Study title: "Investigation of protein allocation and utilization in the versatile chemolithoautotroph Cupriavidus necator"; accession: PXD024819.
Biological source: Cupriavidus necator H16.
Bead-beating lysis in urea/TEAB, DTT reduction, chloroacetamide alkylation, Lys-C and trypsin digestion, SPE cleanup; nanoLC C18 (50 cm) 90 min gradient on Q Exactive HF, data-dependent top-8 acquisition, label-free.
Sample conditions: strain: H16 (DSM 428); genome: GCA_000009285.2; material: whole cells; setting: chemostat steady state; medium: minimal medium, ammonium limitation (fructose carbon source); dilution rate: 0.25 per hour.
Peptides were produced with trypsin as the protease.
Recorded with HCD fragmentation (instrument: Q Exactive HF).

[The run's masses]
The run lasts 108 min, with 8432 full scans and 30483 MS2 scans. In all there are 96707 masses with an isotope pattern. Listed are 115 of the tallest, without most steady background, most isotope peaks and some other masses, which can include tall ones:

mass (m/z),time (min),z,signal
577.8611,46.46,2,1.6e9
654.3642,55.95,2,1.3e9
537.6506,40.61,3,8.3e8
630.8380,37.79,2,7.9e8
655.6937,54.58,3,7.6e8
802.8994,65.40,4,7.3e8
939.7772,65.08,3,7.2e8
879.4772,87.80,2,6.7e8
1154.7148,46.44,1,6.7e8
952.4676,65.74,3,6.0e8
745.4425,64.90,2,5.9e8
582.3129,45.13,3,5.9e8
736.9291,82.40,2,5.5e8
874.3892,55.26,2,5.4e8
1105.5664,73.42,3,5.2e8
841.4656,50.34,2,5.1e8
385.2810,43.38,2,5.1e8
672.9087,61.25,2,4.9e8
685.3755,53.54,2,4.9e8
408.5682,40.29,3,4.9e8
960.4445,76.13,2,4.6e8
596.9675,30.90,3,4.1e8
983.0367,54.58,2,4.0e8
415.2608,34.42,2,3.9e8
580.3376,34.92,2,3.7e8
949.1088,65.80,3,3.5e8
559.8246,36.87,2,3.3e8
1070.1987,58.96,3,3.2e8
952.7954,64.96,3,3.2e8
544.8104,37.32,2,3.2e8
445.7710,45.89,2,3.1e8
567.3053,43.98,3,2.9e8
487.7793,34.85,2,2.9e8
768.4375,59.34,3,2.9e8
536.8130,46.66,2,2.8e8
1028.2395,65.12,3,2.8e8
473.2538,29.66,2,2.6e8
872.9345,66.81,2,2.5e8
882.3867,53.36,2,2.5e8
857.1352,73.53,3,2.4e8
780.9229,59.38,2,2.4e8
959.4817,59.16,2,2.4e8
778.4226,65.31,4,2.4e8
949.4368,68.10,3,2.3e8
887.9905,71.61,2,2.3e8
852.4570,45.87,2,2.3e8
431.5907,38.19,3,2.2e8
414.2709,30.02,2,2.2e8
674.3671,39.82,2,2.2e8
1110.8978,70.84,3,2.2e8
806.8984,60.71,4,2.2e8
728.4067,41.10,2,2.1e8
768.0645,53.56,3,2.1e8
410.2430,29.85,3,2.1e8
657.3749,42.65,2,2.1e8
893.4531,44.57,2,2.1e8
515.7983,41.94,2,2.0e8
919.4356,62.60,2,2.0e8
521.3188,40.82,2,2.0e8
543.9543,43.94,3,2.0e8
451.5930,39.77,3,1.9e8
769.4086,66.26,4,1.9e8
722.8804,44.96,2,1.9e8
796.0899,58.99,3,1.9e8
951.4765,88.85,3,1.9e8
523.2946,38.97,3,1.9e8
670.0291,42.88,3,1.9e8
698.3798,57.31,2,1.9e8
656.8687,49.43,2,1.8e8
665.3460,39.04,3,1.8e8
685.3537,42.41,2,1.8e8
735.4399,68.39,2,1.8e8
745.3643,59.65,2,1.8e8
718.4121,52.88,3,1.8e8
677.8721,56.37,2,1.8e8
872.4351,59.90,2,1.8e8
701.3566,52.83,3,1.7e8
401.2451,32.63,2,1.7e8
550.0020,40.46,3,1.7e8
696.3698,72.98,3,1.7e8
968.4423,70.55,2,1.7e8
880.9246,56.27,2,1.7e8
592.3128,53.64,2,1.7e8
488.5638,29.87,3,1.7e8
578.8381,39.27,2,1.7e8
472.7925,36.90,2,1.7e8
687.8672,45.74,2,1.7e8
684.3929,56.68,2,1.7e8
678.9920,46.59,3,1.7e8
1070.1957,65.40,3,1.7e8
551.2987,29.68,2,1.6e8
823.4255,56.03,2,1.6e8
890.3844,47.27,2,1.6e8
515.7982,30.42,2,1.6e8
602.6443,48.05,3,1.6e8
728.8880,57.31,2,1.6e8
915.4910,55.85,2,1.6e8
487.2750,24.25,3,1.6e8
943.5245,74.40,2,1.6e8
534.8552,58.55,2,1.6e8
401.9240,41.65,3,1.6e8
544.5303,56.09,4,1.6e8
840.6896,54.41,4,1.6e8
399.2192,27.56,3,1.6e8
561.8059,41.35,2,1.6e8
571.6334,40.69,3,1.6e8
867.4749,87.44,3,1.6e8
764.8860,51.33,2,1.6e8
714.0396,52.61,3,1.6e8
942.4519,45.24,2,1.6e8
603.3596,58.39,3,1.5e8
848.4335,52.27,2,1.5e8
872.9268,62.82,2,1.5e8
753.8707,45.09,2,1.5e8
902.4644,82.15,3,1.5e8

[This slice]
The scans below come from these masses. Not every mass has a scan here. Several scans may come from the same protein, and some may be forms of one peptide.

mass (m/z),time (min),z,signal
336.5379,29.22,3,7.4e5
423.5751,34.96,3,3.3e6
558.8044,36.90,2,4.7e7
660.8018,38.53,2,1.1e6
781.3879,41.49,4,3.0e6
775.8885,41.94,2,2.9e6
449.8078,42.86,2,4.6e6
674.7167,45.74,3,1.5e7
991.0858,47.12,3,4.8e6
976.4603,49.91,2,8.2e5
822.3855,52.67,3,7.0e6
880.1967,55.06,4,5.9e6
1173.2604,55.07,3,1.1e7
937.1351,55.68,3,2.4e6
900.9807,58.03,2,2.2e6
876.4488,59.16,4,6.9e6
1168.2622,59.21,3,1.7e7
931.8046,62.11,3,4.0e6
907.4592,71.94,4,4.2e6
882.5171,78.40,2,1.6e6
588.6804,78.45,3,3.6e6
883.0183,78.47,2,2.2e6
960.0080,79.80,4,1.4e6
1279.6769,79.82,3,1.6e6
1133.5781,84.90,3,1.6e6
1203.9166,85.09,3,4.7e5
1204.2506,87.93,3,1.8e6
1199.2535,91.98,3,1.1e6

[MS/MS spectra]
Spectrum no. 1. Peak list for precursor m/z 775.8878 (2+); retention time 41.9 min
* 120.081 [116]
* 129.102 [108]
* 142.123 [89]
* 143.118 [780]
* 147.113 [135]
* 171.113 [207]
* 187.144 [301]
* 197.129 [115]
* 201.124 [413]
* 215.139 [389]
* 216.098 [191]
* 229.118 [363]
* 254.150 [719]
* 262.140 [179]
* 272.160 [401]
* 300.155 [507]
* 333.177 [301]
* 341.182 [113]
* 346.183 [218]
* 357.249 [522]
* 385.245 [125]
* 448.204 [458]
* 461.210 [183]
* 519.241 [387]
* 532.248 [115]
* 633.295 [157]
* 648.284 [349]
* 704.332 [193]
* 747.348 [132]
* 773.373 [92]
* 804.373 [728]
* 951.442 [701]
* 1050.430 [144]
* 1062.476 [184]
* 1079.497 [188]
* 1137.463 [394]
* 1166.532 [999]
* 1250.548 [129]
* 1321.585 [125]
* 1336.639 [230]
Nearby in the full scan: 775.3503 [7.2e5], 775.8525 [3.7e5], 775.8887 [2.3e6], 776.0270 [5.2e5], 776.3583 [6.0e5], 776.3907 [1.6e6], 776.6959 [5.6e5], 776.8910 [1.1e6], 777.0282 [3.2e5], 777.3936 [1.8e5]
Candidates: {"LTGISQFGVEAN(+0.98)ADK": "99%"}
From: Uptake hydrogenase small subunit (hoxK, P31892)
Matched peaks:
120.08 → imm(F)
129.10 → y1-H2O
143.12 → int. GI-CO
147.11 → y1
171.11 → int. GI
187.14 → a2
197.13 → b2-H2O
201.12 → int. IS
215.14 → b2
216.10 → int. SQ
229.12 → int. VE
254.15 → b3-H2O
262.14 → y2
272.16 → b3
300.16 → int. VEA
333.18 → y3
357.25 → a4
385.25 → b4
448.20 → y4
519.24 → y5
648.28 → y6
747.35 → y7
804.37 → y8
951.44 → y9
1062.48 → y10-NH3
1079.50 → y10
1166.53 → y11
1336.64 → y13

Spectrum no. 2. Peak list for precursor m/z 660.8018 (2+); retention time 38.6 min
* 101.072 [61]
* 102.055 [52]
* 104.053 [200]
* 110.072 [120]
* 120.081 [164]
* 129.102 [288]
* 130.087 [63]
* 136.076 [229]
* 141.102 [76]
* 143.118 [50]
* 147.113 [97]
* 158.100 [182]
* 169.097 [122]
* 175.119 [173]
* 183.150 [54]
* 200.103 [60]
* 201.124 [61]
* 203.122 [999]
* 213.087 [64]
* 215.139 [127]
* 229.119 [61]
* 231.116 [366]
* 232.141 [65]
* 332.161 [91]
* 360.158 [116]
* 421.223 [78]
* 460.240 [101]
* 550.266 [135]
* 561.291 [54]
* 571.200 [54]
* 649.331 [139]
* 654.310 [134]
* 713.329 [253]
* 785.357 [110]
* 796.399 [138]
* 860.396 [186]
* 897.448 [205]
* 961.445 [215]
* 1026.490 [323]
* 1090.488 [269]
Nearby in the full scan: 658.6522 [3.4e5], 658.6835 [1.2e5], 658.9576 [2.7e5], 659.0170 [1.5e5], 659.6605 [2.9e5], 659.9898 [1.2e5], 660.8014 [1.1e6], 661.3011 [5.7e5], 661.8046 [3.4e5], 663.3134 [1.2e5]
Candidates: {"MVETFYEVM(+15.99)R": "99%"}
From: Uptake hydrogenase small subunit (hoxK, P31892)
Matched peaks:
102.06 → imm(E)
104.05 → imm(M)
120.08 → imm(F)
136.08 → imm(Y)
175.12 → y1
201.12 → int. VE-CO
203.12 → a2
229.12 → int. VE
231.12 → b2
332.16 → a3
360.16 → b3
421.22 → y3
550.27 → y4
649.33 → y5-CH4SO
713.33 → y5
796.40 → y6-CH4SO
860.40 → y6
897.45 → y7-CH4SO
961.45 → y7
1026.49 → y8-CH4SO
1090.49 → y8

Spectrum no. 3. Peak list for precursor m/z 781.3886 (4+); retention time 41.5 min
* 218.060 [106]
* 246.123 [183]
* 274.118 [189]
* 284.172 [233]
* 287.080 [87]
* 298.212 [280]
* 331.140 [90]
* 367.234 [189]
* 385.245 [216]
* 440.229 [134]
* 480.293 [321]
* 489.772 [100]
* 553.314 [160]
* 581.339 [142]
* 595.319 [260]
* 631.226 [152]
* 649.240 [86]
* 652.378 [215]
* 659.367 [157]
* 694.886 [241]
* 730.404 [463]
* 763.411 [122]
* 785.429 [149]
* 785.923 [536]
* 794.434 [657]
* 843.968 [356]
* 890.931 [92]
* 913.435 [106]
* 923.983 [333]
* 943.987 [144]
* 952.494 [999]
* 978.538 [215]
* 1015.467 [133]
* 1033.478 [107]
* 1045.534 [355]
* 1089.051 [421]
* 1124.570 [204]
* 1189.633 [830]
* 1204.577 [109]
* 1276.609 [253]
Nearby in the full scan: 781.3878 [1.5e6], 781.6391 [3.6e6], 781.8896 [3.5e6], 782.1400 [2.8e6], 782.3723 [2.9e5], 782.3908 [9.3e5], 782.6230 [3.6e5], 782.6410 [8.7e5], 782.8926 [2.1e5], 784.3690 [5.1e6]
Candidates: {"AIISWGSC(+57.02)ASWGC(+57.02)VQAAKPNPTQATPVHK": "99%"}
From: Uptake hydrogenase small subunit (hoxK, P31892)
Matched peaks:
218.06 → int. GC(+57.02)
246.12 → int. SW-CO
274.12 → int. SW
284.17 → y2
298.21 → b3
331.14 → int. SWG
367.23 → b4-H2O
385.25 → b4
480.29 → y4
489.77 → y9^2
553.31 → b5-H2O
581.34 → y5
595.32 → y11^2
652.38 → y6
659.37 → y12^2
694.89 → y13^2
730.40 → y14^2
763.41 → y7-NH3
785.43 → y15-H2O^2
785.92 → y15-NH3^2
794.43 → y15^2
843.97 → y16^2
913.44 → y25^3
923.98 → y17^2
943.99 → y18-NH3^2
952.49 → y18^2
978.54 → y9
1015.47 → b10-H2O
1033.48 → b10
1045.53 → y19^2
1089.05 → y20^2
1124.57 → y21^2
1189.63 → y11
1204.58 → y22^2
1276.61 → y24^2

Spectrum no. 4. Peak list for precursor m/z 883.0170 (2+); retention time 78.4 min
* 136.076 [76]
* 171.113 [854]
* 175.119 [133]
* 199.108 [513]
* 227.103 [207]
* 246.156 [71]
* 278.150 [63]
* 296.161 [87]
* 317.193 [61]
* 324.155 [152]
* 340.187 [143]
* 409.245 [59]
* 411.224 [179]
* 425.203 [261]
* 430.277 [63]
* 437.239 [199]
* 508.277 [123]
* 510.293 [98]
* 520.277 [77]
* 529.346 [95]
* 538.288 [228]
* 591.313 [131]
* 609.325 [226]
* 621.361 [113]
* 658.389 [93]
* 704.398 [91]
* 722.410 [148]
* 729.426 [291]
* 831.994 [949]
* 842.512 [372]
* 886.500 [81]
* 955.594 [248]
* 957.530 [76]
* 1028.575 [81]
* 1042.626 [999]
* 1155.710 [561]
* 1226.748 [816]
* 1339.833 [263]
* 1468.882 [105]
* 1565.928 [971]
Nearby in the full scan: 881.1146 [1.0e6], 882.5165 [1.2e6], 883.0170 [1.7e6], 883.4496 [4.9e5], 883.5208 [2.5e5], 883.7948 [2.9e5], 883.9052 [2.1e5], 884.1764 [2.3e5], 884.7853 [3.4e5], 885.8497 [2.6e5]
Candidates: {"TPPEIAISILAEVIAAR isolated at M+1": "99%"}
From: Xanthine and CO dehydrogenase, maturation factor (coxF, Q0KEI8)
Matched peaks:
171.11 → a2
175.12 → y1
199.11 → b2
227.10 → int. PE
246.16 → y2
278.15 → b3-H2O
296.16 → b3
317.19 → y3
324.16 → int. PPE
340.19 → int. PEI
411.22 → int. PEIA
425.20 → b4
430.28 → y4
437.24 → int. PPEI
508.28 → int. PPEIA
510.29 → a5
520.28 → b5-H2O
529.35 → y5
538.29 → b5
591.31 → b6-H2O
609.33 → b6
621.36 → int. PPEIAI
658.39 → y6
704.40 → b7-H2O
722.41 → b7
729.43 → y7
831.99 → y16^2
842.51 → y8
955.59 → y9
1042.63 → y10
1155.71 → y11
1226.75 → y12
1339.83 → y13
1468.88 → y14
1565.93 → y15

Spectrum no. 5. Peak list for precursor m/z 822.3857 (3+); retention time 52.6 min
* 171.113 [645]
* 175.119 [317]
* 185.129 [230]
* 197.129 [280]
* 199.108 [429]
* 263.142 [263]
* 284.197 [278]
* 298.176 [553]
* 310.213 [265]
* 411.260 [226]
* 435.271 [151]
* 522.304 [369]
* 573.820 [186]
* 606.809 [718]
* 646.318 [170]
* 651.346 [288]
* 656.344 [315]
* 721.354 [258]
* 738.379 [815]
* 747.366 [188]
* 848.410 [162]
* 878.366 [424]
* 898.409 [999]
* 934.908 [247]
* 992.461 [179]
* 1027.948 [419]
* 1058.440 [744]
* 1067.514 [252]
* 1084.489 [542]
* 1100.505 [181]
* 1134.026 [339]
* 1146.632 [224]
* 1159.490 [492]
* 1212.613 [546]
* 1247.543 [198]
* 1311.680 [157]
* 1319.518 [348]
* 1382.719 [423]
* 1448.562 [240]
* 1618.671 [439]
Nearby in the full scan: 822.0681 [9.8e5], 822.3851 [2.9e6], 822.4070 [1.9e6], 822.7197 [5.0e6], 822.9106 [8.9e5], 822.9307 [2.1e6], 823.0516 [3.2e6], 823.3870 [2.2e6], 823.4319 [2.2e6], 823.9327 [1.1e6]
Candidates: {"TPVLWLHGLEC(+57.02)TC(+57.02)C(+57.02)SESFIR": "99%"}
From: Uptake hydrogenase small subunit (hoxK, P31892)
Matched peaks:
171.11 → a2
175.12 → y1
197.13 → int. PV
199.11 → b2
298.18 → b3
310.21 → int. PVL
411.26 → b4
435.27 → y3
522.30 → y4
573.82 → b10^2
651.35 → y5
721.35 → y6-NH3
738.38 → y6
878.37 → y14^2
898.41 → y7
934.91 → y15^2
1027.95 → y16^2
1058.44 → y8
1084.49 → y17^2
1134.03 → y18^2
1146.63 → b10
1159.49 → y9
1319.52 → y10
1448.56 → y11
1618.67 → y13

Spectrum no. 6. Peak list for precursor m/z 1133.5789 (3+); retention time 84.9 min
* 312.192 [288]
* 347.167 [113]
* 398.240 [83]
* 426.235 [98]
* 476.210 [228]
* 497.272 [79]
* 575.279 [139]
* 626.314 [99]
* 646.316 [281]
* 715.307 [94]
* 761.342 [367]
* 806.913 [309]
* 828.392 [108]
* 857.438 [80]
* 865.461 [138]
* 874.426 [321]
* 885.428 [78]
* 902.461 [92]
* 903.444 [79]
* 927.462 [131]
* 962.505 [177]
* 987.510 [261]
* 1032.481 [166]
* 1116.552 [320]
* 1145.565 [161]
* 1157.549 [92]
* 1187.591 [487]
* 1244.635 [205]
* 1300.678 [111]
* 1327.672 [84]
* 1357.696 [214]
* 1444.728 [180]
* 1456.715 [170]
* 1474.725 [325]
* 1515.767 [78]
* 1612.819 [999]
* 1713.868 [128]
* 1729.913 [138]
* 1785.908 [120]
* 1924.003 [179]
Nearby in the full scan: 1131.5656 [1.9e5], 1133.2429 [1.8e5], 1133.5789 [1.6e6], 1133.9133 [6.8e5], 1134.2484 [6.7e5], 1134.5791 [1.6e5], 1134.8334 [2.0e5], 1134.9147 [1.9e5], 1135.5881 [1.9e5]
Candidates: {"FGLPC(+57.02)GGTIELVTEPLTPASGIAELLDAVEN(+0.98)GR isolated at M+1": "80%"}
From: Xanthine and CO dehydrogenase, maturation factor (coxF, Q0KEI8), if the peptide is right
Matched peaks:
312.19 → int. PLT
347.17 → y3
426.24 → int. PASGI
476.21 → y4
497.27 → int. PASGIA
575.28 → y5
646.32 → y6
761.34 → y7
806.91 → y16^2
857.44 → y17^2
874.43 → y8
885.43 → b9-H2O
903.44 → b9
962.51 → y19^2
987.51 → y9
1032.48 → b10
1116.55 → y10
1145.57 → b11
1187.59 → y11
1244.64 → b12
1300.68 → y12
1327.67 → b13-H2O
1357.70 → y13
1444.73 → y14
1456.72 → b14-H2O
1474.73 → b14
1515.77 → y15
1612.82 → y16
1713.87 → y17
1785.91 → b17
1924.00 → y19

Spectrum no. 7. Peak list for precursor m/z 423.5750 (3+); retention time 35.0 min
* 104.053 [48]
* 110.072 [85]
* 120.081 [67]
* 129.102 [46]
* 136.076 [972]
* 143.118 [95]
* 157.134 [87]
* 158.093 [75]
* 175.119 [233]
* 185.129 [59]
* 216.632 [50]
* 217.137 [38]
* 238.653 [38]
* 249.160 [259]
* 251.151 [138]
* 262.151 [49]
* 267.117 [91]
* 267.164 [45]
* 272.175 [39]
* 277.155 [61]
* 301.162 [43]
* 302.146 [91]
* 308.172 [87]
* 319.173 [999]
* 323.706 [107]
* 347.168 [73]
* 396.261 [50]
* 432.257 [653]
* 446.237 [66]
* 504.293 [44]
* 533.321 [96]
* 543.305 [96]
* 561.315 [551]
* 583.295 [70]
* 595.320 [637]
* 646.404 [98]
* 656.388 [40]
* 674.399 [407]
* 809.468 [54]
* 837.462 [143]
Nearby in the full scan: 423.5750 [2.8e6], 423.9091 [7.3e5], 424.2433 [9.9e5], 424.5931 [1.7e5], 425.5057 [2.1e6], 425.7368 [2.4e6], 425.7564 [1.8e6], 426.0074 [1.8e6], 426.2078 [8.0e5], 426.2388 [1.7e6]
Candidates: {"LHGPVGIYIGSR": "99%"}
From: Xanthine and CO dehydrogenase, maturation factor (coxF, Q0KEI8)
Matched peaks:
110.07 → imm(H)
136.08 → imm(Y)
158.09 → y1-NH3
175.12 → y1
216.63 → y4^2
249.16 → int. IY-CO
251.15 → b2
262.15 → y2
277.16 → int. IY
301.16 → y3-H2O
302.15 → y3-NH3
308.17 → b3
319.17 → y3
432.26 → y4
504.29 → b5
533.32 → a6
543.31 → b6-H2O
561.32 → b6
595.32 → y5
646.40 → a7
656.39 → b7-H2O
674.40 → b7
809.47 → a8
837.46 → b8

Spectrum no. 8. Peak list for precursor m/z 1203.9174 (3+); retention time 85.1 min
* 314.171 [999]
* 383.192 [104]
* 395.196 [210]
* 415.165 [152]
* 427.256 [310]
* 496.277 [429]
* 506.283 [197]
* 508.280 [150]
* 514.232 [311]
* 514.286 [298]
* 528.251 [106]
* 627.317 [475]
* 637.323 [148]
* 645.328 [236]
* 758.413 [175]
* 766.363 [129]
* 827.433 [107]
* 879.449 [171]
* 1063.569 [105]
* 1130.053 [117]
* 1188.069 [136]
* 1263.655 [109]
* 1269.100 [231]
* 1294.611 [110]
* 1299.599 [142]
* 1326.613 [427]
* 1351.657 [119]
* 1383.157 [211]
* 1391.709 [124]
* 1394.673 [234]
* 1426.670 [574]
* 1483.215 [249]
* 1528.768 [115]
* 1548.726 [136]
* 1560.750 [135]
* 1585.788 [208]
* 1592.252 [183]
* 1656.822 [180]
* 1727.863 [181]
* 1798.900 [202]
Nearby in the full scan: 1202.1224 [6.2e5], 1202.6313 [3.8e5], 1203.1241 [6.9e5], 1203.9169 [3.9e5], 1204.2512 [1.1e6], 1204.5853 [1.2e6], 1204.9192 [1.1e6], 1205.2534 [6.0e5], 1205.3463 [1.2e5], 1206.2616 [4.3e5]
Candidates: {"DVVLSMISLDYDDTLMAAAGHQAEAILEEIM(+15.99)TK": "99%"}
From: Uptake hydrogenase small subunit (hoxK, P31892)
Matched peaks:
314.17 → b3
395.20 → y3
427.26 → b4
496.28 → b5-H2O
508.28 → y4
514.29 → b5
627.32 → b6-H2O
637.32 → y5
645.33 → b6
758.41 → b7
766.36 → y6
827.43 → b8-H2O
879.45 → y7
1063.57 → y9
1130.05 → y21^2
1263.66 → y11
1269.10 → y23^2
1294.61 → y24-CH4SO^2
1326.61 → y24^2
1383.16 → y25^2
1391.71 → y12
1394.67 → y26-CH4SO^2
1426.67 → y26^2
1483.22 → y27^2
1528.77 → y13
1548.73 → y28^2
1585.79 → y14
1592.25 → y29^2
1656.82 → y15
1727.86 → y16
1798.90 → y17

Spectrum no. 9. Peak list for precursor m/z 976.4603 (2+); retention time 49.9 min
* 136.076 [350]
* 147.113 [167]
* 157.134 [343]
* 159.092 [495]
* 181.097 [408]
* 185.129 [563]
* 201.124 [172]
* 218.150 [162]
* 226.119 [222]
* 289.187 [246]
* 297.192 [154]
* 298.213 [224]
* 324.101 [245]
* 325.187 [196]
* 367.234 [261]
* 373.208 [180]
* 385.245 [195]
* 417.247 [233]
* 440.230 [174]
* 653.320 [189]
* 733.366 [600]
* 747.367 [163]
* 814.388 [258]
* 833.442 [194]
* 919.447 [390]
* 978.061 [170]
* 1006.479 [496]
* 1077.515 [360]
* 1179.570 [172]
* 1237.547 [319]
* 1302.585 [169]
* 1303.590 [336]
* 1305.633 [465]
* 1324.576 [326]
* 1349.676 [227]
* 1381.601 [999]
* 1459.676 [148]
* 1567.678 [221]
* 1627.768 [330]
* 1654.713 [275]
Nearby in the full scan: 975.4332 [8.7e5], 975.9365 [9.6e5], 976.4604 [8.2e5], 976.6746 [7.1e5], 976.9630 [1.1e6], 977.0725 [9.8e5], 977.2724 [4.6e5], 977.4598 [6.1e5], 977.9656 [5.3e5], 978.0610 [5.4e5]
Candidates: {"AIISWGSC(+57.02)ASWGC(+57.02)VQAAK": "99%"}
From: Uptake hydrogenase small subunit (hoxK, P31892)
Matched peaks:
147.11 → y1
157.13 → a2
159.09 → imm(W)
185.13 → b2
201.12 → y2-NH3
218.15 → y2
289.19 → y3
298.21 → b3
367.23 → b4-H2O
385.25 → b4
417.25 → y4
733.37 → y7
919.45 → y8
1006.48 → y9
1077.52 → y10
1237.55 → y11
1324.58 → y12
1381.60 → y13
1567.68 → y14
1654.71 → y15

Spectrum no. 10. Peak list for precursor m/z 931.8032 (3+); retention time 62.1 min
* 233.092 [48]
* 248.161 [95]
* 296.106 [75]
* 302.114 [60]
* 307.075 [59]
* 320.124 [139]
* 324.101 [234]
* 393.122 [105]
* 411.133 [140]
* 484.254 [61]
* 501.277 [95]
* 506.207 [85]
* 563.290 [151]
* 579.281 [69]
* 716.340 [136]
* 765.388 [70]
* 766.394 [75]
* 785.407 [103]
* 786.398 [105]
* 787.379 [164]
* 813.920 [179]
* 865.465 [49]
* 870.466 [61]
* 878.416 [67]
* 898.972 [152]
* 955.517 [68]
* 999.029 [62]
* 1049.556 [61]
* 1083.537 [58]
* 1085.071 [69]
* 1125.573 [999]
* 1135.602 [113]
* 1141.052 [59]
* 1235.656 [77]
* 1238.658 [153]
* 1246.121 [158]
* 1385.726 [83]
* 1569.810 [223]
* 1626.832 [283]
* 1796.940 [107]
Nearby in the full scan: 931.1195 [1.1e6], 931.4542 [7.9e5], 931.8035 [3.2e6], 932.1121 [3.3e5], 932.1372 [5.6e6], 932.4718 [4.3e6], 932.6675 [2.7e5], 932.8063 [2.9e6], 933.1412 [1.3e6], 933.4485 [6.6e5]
Candidates: {"YC(+57.02)SLTATSLGLGPSFLPQIAHAMETK": "99%"}
From: Uptake hydrogenase small subunit (hoxK, P31892)
Matched peaks:
248.16 → y2
296.11 → a2
324.10 → b2
393.12 → b3-H2O
411.13 → b3
506.21 → b4-H2O
563.29 → y10^2
579.28 → y5
716.34 → y6
785.41 → y14^2
787.38 → y7
813.92 → y15^2
870.47 → y16^2
898.97 → y17^2
955.52 → y18^2
999.03 → y19^2
1049.56 → y20^2
1085.07 → y21^2
1125.57 → y10
1135.60 → y22^2
1235.66 → y24^2
1238.66 → y11
1385.73 → y12
1569.81 → y14
1626.83 → y15
1796.94 → y17

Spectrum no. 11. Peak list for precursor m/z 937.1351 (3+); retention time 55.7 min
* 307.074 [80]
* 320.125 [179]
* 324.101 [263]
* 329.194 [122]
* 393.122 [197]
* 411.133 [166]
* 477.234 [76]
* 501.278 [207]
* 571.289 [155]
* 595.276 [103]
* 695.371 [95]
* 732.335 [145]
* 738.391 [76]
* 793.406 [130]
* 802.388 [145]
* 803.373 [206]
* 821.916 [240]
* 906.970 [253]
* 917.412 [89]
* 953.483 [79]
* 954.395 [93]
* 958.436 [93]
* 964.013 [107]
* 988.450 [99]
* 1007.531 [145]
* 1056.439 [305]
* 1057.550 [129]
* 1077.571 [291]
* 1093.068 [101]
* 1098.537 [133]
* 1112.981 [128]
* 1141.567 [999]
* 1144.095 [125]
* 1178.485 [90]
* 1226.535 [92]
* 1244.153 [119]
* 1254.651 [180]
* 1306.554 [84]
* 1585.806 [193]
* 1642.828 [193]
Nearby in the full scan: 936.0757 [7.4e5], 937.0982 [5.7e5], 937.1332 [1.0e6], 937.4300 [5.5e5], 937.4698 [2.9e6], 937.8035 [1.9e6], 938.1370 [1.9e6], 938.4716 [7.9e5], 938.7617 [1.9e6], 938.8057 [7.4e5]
Against scan 10, this peptide measures about 16.00 Da heavier. Recurring here: that scan's b2 and b3. Shifted by that mass, divided by the ion's charge: scan 10's y5 to 595.28, y6 to 732.34, y7 to 803.37, y10 to 1141.57, y10^2 to 571.29.
Candidates: {"YC(+57.02)SLTATSLGLGPSFLPQIAHAM(+15.99)ETK": "90%"}
From: Uptake hydrogenase small subunit (hoxK, P31892)
Matched peaks:
324.10 → b2
393.12 → b3-H2O
411.13 → b3
571.29 → y10^2
595.28 → y5
732.34 → y6
793.41 → y14^2
803.37 → y7
821.92 → y15^2
906.97 → y17^2
1057.55 → y20^2
1077.57 → y10-CH4SO
1093.07 → y21^2
1141.57 → y10
1254.65 → y11
1585.81 → y14
1642.83 → y15

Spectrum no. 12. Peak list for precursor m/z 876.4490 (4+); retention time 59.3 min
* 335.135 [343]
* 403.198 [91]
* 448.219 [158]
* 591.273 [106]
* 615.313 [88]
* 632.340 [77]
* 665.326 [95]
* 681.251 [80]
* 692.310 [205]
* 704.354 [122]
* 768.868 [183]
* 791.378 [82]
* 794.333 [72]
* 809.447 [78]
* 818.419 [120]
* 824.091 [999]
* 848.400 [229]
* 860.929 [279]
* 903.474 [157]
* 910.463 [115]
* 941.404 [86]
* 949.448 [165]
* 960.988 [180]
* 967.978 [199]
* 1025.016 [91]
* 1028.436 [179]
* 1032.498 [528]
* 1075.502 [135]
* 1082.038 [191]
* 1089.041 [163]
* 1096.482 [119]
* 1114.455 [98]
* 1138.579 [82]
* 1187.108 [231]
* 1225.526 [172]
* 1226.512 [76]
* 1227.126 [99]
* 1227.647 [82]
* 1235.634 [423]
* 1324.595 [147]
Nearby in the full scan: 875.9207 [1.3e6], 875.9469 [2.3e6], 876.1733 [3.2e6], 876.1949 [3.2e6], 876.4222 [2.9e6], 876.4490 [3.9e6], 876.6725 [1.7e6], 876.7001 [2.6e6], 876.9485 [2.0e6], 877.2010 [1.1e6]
Candidates: {"GNYILAVEGNPPLNQDGMSC(+57.02)IIGGRPFIEQLK isolated at M+2": "85%"}
From: Uptake hydrogenase small subunit (hoxK, P31892)
Matched peaks:
335.14 → b3
448.22 → b4
615.31 → b6-NH3
632.34 → b6
665.33 → int. PPLNQD
809.45 → y14^2
824.09 → y22^3
903.47 → y16^2
960.99 → y17^2
1025.02 → y18^2
1082.04 → y19^2
1138.58 → y20^2
1187.11 → y21^2
1227.13 → y22-NH3^2
1235.63 → y22^2

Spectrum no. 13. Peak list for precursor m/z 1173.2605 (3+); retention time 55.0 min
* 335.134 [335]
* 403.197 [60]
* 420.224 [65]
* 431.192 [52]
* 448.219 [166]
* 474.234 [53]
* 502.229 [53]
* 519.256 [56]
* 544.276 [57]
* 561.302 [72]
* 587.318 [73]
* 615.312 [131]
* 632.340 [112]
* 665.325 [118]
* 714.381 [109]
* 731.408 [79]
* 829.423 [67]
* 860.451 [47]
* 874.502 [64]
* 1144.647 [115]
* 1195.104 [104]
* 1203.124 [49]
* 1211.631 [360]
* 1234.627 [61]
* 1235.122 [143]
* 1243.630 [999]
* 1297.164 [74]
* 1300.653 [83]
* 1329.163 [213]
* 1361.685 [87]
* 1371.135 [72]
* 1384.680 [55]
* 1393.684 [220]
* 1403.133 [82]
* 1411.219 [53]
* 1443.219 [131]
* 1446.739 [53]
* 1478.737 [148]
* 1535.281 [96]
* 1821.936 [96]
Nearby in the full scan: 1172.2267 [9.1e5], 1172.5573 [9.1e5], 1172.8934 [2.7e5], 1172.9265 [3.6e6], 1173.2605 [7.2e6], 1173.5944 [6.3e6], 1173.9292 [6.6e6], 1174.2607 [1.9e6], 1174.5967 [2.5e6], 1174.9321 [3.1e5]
Candidates: {"GNYILAVEGNPPLNQDGM(+15.99)SC(+57.02)IIGGRPFIEQLK isolated at M+1": "90%"}
From: Uptake hydrogenase small subunit (hoxK, P31892)
Matched peaks:
335.13 → b3
420.22 → a4
431.19 → b4-NH3
448.22 → b4
474.23 → int. SC(+57.02)II
544.28 → b5-NH3
561.30 → b5
615.31 → b6-NH3
632.34 → b6
665.33 → int. PPLNQD
714.38 → b7-NH3
731.41 → b7
860.45 → b8
874.50 → y7
1144.65 → y10
1195.10 → y21^2
1211.63 → y22-CH4SO^2
1234.63 → y22-H2O^2
1235.12 → y22-NH3^2
1243.63 → y22^2
1297.16 → y24-CH4SO^2
1300.65 → y23^2
1329.16 → y24^2
1361.69 → y25-CH4SO^2
1384.68 → y25-H2O^2
1393.68 → y25^2
1411.22 → y26-CH4SO^2
1443.22 → y26^2
1446.74 → y27-CH4SO^2
1478.74 → y27^2
1535.28 → y28^2
1821.94 → y16

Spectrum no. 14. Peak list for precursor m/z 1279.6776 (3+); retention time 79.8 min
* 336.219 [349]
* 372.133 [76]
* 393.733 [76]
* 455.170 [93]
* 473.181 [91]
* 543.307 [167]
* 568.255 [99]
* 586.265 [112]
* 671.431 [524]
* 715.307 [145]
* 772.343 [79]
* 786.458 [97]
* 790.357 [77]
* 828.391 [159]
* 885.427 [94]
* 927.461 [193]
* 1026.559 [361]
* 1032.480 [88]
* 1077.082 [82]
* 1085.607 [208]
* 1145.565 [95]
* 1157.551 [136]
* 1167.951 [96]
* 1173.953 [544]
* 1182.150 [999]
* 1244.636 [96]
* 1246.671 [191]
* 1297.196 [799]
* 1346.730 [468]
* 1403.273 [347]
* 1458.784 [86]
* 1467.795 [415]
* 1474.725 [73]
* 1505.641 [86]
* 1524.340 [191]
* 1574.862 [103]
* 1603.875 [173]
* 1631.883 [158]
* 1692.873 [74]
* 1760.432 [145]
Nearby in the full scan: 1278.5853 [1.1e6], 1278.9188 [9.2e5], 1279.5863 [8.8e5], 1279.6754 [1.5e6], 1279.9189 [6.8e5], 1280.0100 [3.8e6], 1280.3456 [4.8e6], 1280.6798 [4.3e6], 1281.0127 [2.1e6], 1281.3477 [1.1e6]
Candidates: {"FGLPC(+57.02)GGTIELVTEPLTPASGIAELLDAVEN(+0.98)GRLVAR": "90%"}
From: Xanthine and CO dehydrogenase, maturation factor (coxF, Q0KEI8)
Matched peaks:
336.22 → y6^2
372.13 → int. PC(+57.02)GG
393.73 → y7^2
473.18 → int. PC(+57.02)GGT
543.31 → y10^2
586.27 → int. PC(+57.02)GGTI
671.43 → y6
772.34 → b8-H2O
786.46 → y7
790.36 → b8
885.43 → b9-H2O
1026.56 → y20^2
1032.48 → b10
1077.08 → y21^2
1085.61 → y10
1145.57 → b11
1173.95 → y34^3
1182.15 → y23^2
1244.64 → b12
1246.67 → y24^2
1297.20 → y25^2
1346.73 → y26^2
1403.27 → y27^2
1458.78 → y28-H2O^2
1467.80 → y28^2
1474.73 → b14
1524.34 → y29^2
1574.86 → y30^2
1631.88 → y32^2
1760.43 → y34^2

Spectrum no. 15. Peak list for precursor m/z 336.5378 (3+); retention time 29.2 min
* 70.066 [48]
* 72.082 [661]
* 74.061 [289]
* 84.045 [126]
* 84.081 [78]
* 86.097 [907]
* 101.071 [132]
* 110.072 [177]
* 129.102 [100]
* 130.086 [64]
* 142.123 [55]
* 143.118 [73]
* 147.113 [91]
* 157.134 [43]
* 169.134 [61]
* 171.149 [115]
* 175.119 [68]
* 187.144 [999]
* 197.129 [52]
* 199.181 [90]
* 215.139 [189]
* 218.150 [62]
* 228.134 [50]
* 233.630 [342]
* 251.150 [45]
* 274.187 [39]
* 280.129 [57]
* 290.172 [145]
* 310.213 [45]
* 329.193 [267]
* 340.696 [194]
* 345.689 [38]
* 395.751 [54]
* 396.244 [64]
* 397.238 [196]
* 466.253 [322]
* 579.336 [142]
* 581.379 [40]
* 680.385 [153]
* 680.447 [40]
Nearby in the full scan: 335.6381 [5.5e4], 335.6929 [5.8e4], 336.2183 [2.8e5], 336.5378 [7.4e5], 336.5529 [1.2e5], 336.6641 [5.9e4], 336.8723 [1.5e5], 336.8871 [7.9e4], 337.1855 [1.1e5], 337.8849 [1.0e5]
Candidates: {"TLLTIHGPR": "99%"}
From: Xanthine and CO dehydrogenase, maturation factor (coxF, Q0KEI8)
Matched peaks:
70.07 → imm(P)
74.06 → a1
86.10 → imm(L/I)
110.07 → imm(H)
175.12 → y1
187.14 → a2
197.13 → b2-H2O
215.14 → b2
233.63 → y4^2
251.15 → int. IH
290.17 → y5^2
310.21 → b3-H2O
329.19 → y3
340.70 → y6^2
397.24 → y7^2
466.25 → y4
579.34 → y5
680.39 → y6

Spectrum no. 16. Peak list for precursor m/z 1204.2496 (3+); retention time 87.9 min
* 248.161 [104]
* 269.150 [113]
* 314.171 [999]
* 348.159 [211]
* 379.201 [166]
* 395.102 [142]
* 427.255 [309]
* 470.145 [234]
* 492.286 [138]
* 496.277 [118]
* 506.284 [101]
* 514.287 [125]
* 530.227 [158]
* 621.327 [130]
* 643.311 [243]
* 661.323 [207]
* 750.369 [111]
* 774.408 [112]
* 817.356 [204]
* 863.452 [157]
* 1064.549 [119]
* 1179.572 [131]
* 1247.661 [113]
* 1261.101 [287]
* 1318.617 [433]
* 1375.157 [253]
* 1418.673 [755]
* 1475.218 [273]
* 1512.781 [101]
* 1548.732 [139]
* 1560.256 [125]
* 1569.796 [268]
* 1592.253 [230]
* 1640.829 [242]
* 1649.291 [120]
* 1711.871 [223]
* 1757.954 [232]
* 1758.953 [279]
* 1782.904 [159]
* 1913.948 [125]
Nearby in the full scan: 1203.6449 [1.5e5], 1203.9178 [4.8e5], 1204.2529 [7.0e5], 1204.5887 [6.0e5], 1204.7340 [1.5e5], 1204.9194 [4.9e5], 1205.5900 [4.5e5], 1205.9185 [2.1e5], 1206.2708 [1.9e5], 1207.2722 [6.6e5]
Candidates: {"DVVLSM(+15.99)ISLDYDDTLMAAAGHQAEAILEEIMTK isolated at M+1": "99%"}
From: Uptake hydrogenase small subunit (hoxK, P31892)
Matched peaks:
248.16 → y2
314.17 → b3
348.16 → int. LSM(+15.99)
379.20 → y3
427.26 → b4
492.29 → y4
496.28 → b5-H2O
514.29 → b5
621.33 → y5
643.31 → b6-H2O
661.32 → b6
750.37 → y6
774.41 → b7
863.45 → y7
1064.55 → y20^2
1179.57 → y22^2
1247.66 → y11
1261.10 → y23^2
1318.62 → y24^2
1375.16 → y25^2
1418.67 → y26^2
1475.22 → y27^2
1512.78 → y13
1548.73 → y28^2
1560.26 → y29-CH4SO^2
1569.80 → y14
1592.25 → y29^2
1640.83 → y15
1711.87 → y16
1782.90 → y17
1913.95 → y18

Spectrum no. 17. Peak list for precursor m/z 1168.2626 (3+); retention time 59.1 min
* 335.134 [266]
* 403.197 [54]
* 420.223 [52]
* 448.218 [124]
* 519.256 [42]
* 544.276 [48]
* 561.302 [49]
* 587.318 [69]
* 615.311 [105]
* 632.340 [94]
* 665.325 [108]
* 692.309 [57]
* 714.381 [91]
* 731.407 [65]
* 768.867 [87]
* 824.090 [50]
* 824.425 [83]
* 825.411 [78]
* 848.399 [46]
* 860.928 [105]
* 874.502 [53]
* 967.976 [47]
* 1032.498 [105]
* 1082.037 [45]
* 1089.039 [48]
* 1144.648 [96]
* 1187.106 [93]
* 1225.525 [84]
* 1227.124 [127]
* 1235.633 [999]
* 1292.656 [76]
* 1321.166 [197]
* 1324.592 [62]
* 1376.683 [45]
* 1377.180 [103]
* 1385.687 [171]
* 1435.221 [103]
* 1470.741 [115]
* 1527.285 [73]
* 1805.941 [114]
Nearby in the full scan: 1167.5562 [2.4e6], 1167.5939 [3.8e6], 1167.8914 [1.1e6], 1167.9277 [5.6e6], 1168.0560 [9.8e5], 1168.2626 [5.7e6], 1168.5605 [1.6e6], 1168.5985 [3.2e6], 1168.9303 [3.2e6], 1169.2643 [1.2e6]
Candidates: {"GNYILAVEGNPPLNQDGMSC(+57.02)IIGGRPFIEQLK isolated at M+2": "90%"}
From: Uptake hydrogenase small subunit (hoxK, P31892)
Matched peaks:
335.13 → b3
420.22 → a4
448.22 → b4
544.28 → b5-NH3
561.30 → b5
615.31 → b6-NH3
632.34 → b6
665.33 → int. PPLNQD
714.38 → b7-NH3
731.41 → b7
874.50 → y7
1082.04 → y19^2
1144.65 → y10
1187.11 → y21^2
1227.12 → y22-NH3^2
1235.63 → y22^2
1292.66 → y23^2
1321.17 → y24^2
1376.68 → y25-H2O^2
1377.18 → y25-NH3^2
1385.69 → y25^2
1435.22 → y26^2
1470.74 → y27^2
1527.29 → y28^2
1805.94 → y16

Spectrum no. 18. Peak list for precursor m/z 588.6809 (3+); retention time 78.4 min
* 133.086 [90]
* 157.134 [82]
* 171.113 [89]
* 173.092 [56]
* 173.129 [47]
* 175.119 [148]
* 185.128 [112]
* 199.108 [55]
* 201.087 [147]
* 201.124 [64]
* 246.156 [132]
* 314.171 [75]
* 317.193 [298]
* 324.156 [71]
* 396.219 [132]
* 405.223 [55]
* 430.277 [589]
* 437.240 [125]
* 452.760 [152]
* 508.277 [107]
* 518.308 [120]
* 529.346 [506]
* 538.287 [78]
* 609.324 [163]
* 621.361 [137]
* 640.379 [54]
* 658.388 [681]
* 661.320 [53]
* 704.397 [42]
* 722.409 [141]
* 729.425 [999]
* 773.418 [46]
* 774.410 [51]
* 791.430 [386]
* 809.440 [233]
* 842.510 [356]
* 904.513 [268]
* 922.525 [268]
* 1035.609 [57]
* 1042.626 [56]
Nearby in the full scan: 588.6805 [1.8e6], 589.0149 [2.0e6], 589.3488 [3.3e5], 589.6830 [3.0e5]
Candidates: {"TPPEIAISILAEVIAAR": "98%"}
From: Xanthine and CO dehydrogenase, maturation factor (coxF, Q0KEI8)
Matched peaks:
157.13 → int. IA-CO
171.11 → a2
173.09 → int. AE-CO
173.13 → int. IS-CO
175.12 → y1
185.13 → int. IA
199.11 → b2
201.09 → int. AE
201.12 → int. IS
246.16 → y2
314.17 → int. EIA
317.19 → y3
324.16 → int. PPE
430.28 → y4
437.24 → int. PPEI
508.28 → int. PPEIA
529.35 → y5
538.29 → b5
609.32 → b6
621.36 → int. PPEIAI
640.38 → y6-H2O
658.39 → y6
704.40 → b7-H2O
722.41 → b7
729.43 → y7
791.43 → b8-H2O
809.44 → b8
842.51 → y8
904.51 → b9-H2O
922.53 → b9
1035.61 → b10
1042.63 → y10

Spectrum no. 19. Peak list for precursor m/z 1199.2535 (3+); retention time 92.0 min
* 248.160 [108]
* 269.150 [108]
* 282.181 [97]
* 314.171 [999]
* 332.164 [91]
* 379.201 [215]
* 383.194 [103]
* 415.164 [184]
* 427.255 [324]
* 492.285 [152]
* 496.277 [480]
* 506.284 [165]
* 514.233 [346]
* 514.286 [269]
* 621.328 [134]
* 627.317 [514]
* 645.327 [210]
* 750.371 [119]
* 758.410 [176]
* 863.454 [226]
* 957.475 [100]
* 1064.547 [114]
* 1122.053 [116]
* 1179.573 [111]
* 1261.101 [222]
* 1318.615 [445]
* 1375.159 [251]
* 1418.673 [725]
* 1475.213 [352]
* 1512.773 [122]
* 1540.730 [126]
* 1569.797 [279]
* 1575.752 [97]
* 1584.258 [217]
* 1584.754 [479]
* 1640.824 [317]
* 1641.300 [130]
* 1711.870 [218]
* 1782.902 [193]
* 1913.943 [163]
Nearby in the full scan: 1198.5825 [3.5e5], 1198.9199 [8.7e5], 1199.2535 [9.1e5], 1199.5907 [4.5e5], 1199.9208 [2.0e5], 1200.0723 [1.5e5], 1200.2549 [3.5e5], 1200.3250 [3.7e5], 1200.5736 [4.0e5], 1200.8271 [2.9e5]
Candidates: {"DVVLSMISLDYDDTLMAAAGHQAEAILEEIMTK isolated at M+2": "99%"}
From: Uptake hydrogenase small subunit (hoxK, P31892)
Matched peaks:
248.16 → y2
314.17 → b3
332.16 → int. LSM
379.20 → y3
427.26 → b4
492.29 → y4
496.28 → b5-H2O
514.29 → b5
621.33 → y5
627.32 → b6-H2O
645.33 → b6
750.37 → y6
758.41 → b7
863.45 → y7
957.48 → y18^2
1064.55 → y20^2
1122.05 → y21^2
1179.57 → y22^2
1261.10 → y23^2
1318.62 → y24^2
1375.16 → y25^2
1418.67 → y26^2
1475.21 → y27^2
1512.77 → y13
1540.73 → y28^2
1569.80 → y14
1584.26 → y29^2
1584.75 → y29^2 M+1
1640.82 → y15
1711.87 → y16
1782.90 → y17
1913.94 → y18

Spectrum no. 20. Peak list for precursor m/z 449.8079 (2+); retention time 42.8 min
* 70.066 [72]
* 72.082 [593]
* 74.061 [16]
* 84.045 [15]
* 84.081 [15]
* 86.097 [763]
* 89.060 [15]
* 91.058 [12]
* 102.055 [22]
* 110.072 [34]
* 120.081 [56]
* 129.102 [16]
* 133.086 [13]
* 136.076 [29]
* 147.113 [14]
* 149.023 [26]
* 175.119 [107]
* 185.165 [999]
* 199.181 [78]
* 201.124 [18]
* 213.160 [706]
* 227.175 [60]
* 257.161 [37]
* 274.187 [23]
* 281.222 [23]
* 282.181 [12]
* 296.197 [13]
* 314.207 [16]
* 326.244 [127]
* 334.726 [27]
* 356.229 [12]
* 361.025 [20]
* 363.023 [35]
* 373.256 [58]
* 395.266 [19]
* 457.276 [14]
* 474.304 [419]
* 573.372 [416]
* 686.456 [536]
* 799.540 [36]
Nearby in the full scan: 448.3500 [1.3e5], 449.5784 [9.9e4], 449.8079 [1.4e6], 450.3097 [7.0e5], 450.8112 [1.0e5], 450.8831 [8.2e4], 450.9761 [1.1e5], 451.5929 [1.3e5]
Candidates: {"VLLVTVVR": "99%"}
From: Xanthine and CO dehydrogenase, maturation factor (coxF, Q0KEI8)
Matched peaks:
72.08 → imm(V)
74.06 → imm(T)
86.10 → imm(L/I)
175.12 → y1
185.17 → a2
199.18 → int. LL-CO
201.12 → int. VT
213.16 → b2
227.18 → int. LL
257.16 → y2-NH3
274.19 → y2
296.20 → int. LVT-H2O
314.21 → int. LVT
326.24 → b3
334.73 → y6-H2O^2
356.23 → y3-NH3
373.26 → y3
457.28 → y4-NH3
474.30 → y4
573.37 → y5
686.46 → y6
799.54 → y7

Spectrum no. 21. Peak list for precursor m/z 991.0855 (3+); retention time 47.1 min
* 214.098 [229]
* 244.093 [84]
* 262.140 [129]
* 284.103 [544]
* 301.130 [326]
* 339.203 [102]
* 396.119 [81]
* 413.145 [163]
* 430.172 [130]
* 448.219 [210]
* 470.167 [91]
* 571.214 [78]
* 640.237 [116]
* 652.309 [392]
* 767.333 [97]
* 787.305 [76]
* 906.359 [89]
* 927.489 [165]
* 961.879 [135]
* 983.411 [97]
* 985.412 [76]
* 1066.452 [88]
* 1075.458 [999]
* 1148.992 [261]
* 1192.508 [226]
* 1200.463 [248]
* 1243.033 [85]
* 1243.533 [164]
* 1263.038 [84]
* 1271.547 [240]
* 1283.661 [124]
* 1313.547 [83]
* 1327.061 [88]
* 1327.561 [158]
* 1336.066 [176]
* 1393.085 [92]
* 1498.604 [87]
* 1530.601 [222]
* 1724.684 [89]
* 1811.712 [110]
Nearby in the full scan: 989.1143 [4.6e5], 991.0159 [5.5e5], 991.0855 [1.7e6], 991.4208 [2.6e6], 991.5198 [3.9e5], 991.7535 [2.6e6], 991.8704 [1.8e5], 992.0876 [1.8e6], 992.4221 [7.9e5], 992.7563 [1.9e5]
Candidates: {"WNEGTSFPIQSGHGC(+57.02)IGC(+57.02)SEDGFWDK": "99%"}
From: Uptake hydrogenase small subunit (hoxK, P31892)
Matched peaks:
244.09 → int. NE
262.14 → y2
284.10 → b2-NH3
301.13 → b2
339.20 → int. PIQ
413.15 → b3-NH3
430.17 → b3
448.22 → y3
470.17 → b4-NH3
571.21 → b5-NH3
652.31 → y5
767.33 → y6
906.36 → y16^2
961.88 → y17-NH3^2
983.41 → y8
985.41 → p-NH3^3
1066.45 → y19-H2O^2
1075.46 → y19^2
1148.99 → y20^2
1192.51 → y21^2
1200.46 → y10
1243.03 → y22^2
1243.53 → y22^2 M+1
1263.04 → y23-NH3^2
1271.55 → y23^2
1313.55 → y11
1327.06 → y24-H2O^2
1327.56 → y24-NH3^2
1336.07 → y24^2
1393.09 → y25^2
1530.60 → y13
1724.68 → y15
1811.71 → y16

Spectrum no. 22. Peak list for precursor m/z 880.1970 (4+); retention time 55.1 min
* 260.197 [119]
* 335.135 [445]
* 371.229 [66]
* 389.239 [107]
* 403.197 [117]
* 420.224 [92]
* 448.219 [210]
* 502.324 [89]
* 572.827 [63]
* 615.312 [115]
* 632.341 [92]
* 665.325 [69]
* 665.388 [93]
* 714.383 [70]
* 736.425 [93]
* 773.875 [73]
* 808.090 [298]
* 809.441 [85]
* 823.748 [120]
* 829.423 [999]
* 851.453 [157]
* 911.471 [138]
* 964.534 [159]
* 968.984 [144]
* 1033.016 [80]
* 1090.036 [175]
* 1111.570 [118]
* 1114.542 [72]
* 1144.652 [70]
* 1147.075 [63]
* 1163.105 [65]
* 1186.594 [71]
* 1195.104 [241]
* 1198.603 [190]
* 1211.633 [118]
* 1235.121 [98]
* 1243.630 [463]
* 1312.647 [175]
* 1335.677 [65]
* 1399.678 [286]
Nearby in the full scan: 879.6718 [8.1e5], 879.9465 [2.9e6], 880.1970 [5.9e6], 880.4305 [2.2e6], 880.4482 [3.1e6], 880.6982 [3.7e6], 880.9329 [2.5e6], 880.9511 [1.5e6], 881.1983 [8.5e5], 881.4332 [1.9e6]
Candidates: {"GNYILAVEGNPPLNQDGM(+15.99)SC(+57.02)IIGGRPFIEQLK isolated at M+1": "90%"}
From: Uptake hydrogenase small subunit (hoxK, P31892)
Matched peaks:
260.20 → y2
335.14 → b3
371.23 → y3-NH3
420.22 → a4
448.22 → b4
572.83 → y10^2
615.31 → b6-NH3
632.34 → b6
665.33 → int. PPLNQD
714.38 → b7-NH3
809.44 → y14^2
829.42 → y22^3
911.47 → y16^2
968.98 → y17^2
1033.02 → y18^2
1090.04 → y19^2
1144.65 → y10
1163.11 → y21-CH4SO^2
1186.59 → y21-NH3^2
1195.10 → y21^2
1211.63 → y22-CH4SO^2
1235.12 → y22-NH3^2
1243.63 → y22^2

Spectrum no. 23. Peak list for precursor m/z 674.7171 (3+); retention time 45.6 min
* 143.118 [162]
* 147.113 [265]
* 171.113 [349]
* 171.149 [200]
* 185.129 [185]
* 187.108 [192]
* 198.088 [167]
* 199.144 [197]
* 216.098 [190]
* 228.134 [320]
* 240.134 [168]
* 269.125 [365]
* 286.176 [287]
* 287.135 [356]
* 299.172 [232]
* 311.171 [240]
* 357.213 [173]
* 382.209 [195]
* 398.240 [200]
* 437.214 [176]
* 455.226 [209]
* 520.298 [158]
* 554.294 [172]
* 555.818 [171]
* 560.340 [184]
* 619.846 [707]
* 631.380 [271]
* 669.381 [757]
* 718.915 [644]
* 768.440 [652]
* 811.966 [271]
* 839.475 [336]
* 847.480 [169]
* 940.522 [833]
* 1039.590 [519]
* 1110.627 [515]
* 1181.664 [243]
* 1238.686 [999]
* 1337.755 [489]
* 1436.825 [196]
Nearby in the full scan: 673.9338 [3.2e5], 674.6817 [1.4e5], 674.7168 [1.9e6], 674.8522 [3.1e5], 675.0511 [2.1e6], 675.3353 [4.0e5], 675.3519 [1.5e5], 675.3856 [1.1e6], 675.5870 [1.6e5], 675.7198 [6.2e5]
Candidates: {"IGGTASVVVGAAVTAHAAASAIK": "99%"}
From: Uptake hydrogenase small subunit (hoxK, P31892)
Matched peaks:
143.12 → a2
147.11 → y1
171.11 → b2
171.15 → int. VV-CO
185.13 → int. AI
187.11 → int. SV
198.09 → int. GGT-H2O
199.14 → int. VV
216.10 → int. GGT
228.13 → b3
286.18 → int. SVV
287.14 → int. GGTA
299.17 → int. VGAA
311.17 → b4-H2O
357.21 → int. ASVV
382.21 → b5-H2O
520.30 → y11^2
555.82 → y12^2
560.34 → y6
619.85 → y14^2
631.38 → y7
669.38 → y15^2
718.92 → y16^2
768.44 → y8
811.97 → y18^2
839.48 → y9
847.48 → y19^2
940.52 → y10
1039.59 → y11
1110.63 → y12
1181.66 → y13
1238.69 → y14
1337.76 → y15
1436.83 → y16

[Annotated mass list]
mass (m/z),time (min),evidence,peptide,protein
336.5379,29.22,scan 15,TLLTIHGPR,coxF
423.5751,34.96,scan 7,LHGPVGIYIGSR,coxF
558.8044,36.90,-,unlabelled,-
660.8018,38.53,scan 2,MVETFYEVM(+15.99)R,hoxK
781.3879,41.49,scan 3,AIISWGSC(+57.02)ASWGC(+57.02)VQAAKPNPTQATPVHK,hoxK
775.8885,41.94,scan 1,LTGISQFGVEAN(+0.98)ADK,hoxK
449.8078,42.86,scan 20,VLLVTVVR,coxF
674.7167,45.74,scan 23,IGGTASVVVGAAVTAHAAASAIK,hoxK
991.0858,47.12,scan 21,WNEGTSFPIQSGHGC(+57.02)IGC(+57.02)SEDGFWDK,hoxK
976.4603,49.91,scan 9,AIISWGSC(+57.02)ASWGC(+57.02)VQAAK,hoxK
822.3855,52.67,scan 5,TPVLWLHGLEC(+57.02)TC(+57.02)C(+57.02)SESFIR,hoxK
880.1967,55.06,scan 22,GNYILAVEGNPPLNQDGM(+15.99)SC(+57.02)IIGGRPFIEQLK isolated at M+1,hoxK
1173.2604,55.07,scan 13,GNYILAVEGNPPLNQDGM(+15.99)SC(+57.02)IIGGRPFIEQLK isolated at M+1,hoxK
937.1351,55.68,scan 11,YC(+57.02)SLTATSLGLGPSFLPQIAHAM(+15.99)ETK,hoxK
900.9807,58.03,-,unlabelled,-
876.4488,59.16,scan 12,GNYILAVEGNPPLNQDGMSC(+57.02)IIGGRPFIEQLK isolated at M+2,hoxK
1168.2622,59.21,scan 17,GNYILAVEGNPPLNQDGMSC(+57.02)IIGGRPFIEQLK isolated at M+2,hoxK
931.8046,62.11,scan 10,YC(+57.02)SLTATSLGLGPSFLPQIAHAMETK,hoxK
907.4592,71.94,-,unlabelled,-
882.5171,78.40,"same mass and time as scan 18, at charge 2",TPPEIAISILAEVIAAR,coxF
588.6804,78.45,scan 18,TPPEIAISILAEVIAAR,coxF
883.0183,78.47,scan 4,TPPEIAISILAEVIAAR isolated at M+1,coxF
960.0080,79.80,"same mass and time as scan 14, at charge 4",FGLPC(+57.02)GGTIELVTEPLTPASGIAELLDAVEN(+0.98)GRLVAR,coxF
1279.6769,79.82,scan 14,FGLPC(+57.02)GGTIELVTEPLTPASGIAELLDAVEN(+0.98)GRLVAR,coxF
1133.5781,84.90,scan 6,FGLPC(+57.02)GGTIELVTEPLTPASGIAELLDAVEN(+0.98)GR isolated at M+1 (uncertain),"coxF, if the peptide is right"
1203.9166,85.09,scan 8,DVVLSMISLDYDDTLMAAAGHQAEAILEEIM(+15.99)TK,hoxK
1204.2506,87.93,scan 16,DVVLSM(+15.99)ISLDYDDTLMAAAGHQAEAILEEIMTK isolated at M+1,hoxK
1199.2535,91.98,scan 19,DVVLSMISLDYDDTLMAAAGHQAEAILEEIMTK isolated at M+2,hoxK

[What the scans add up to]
- Scans 1, 2, 3, 5, 8, 9, 10, 11, 12, 13, 16, 17, 19, 21, 22 and 23: 10 peptides of Uptake hydrogenase small subunit (hoxK, P31892). These scans cover residues 1-10, 22-47, 50-69, 77-109, 112-143, 151-179, 278-303 and 310-347 of its 360 residues.
- Scans 4, 7, 14, 15, 18 and 20: 5 peptides of Xanthine and CO dehydrogenase, maturation factor (coxF, Q0KEI8). These scans cover residues 22-29, 92-128, 154-162 and 282-310 of its 345 residues. Scan 6 may belong here too.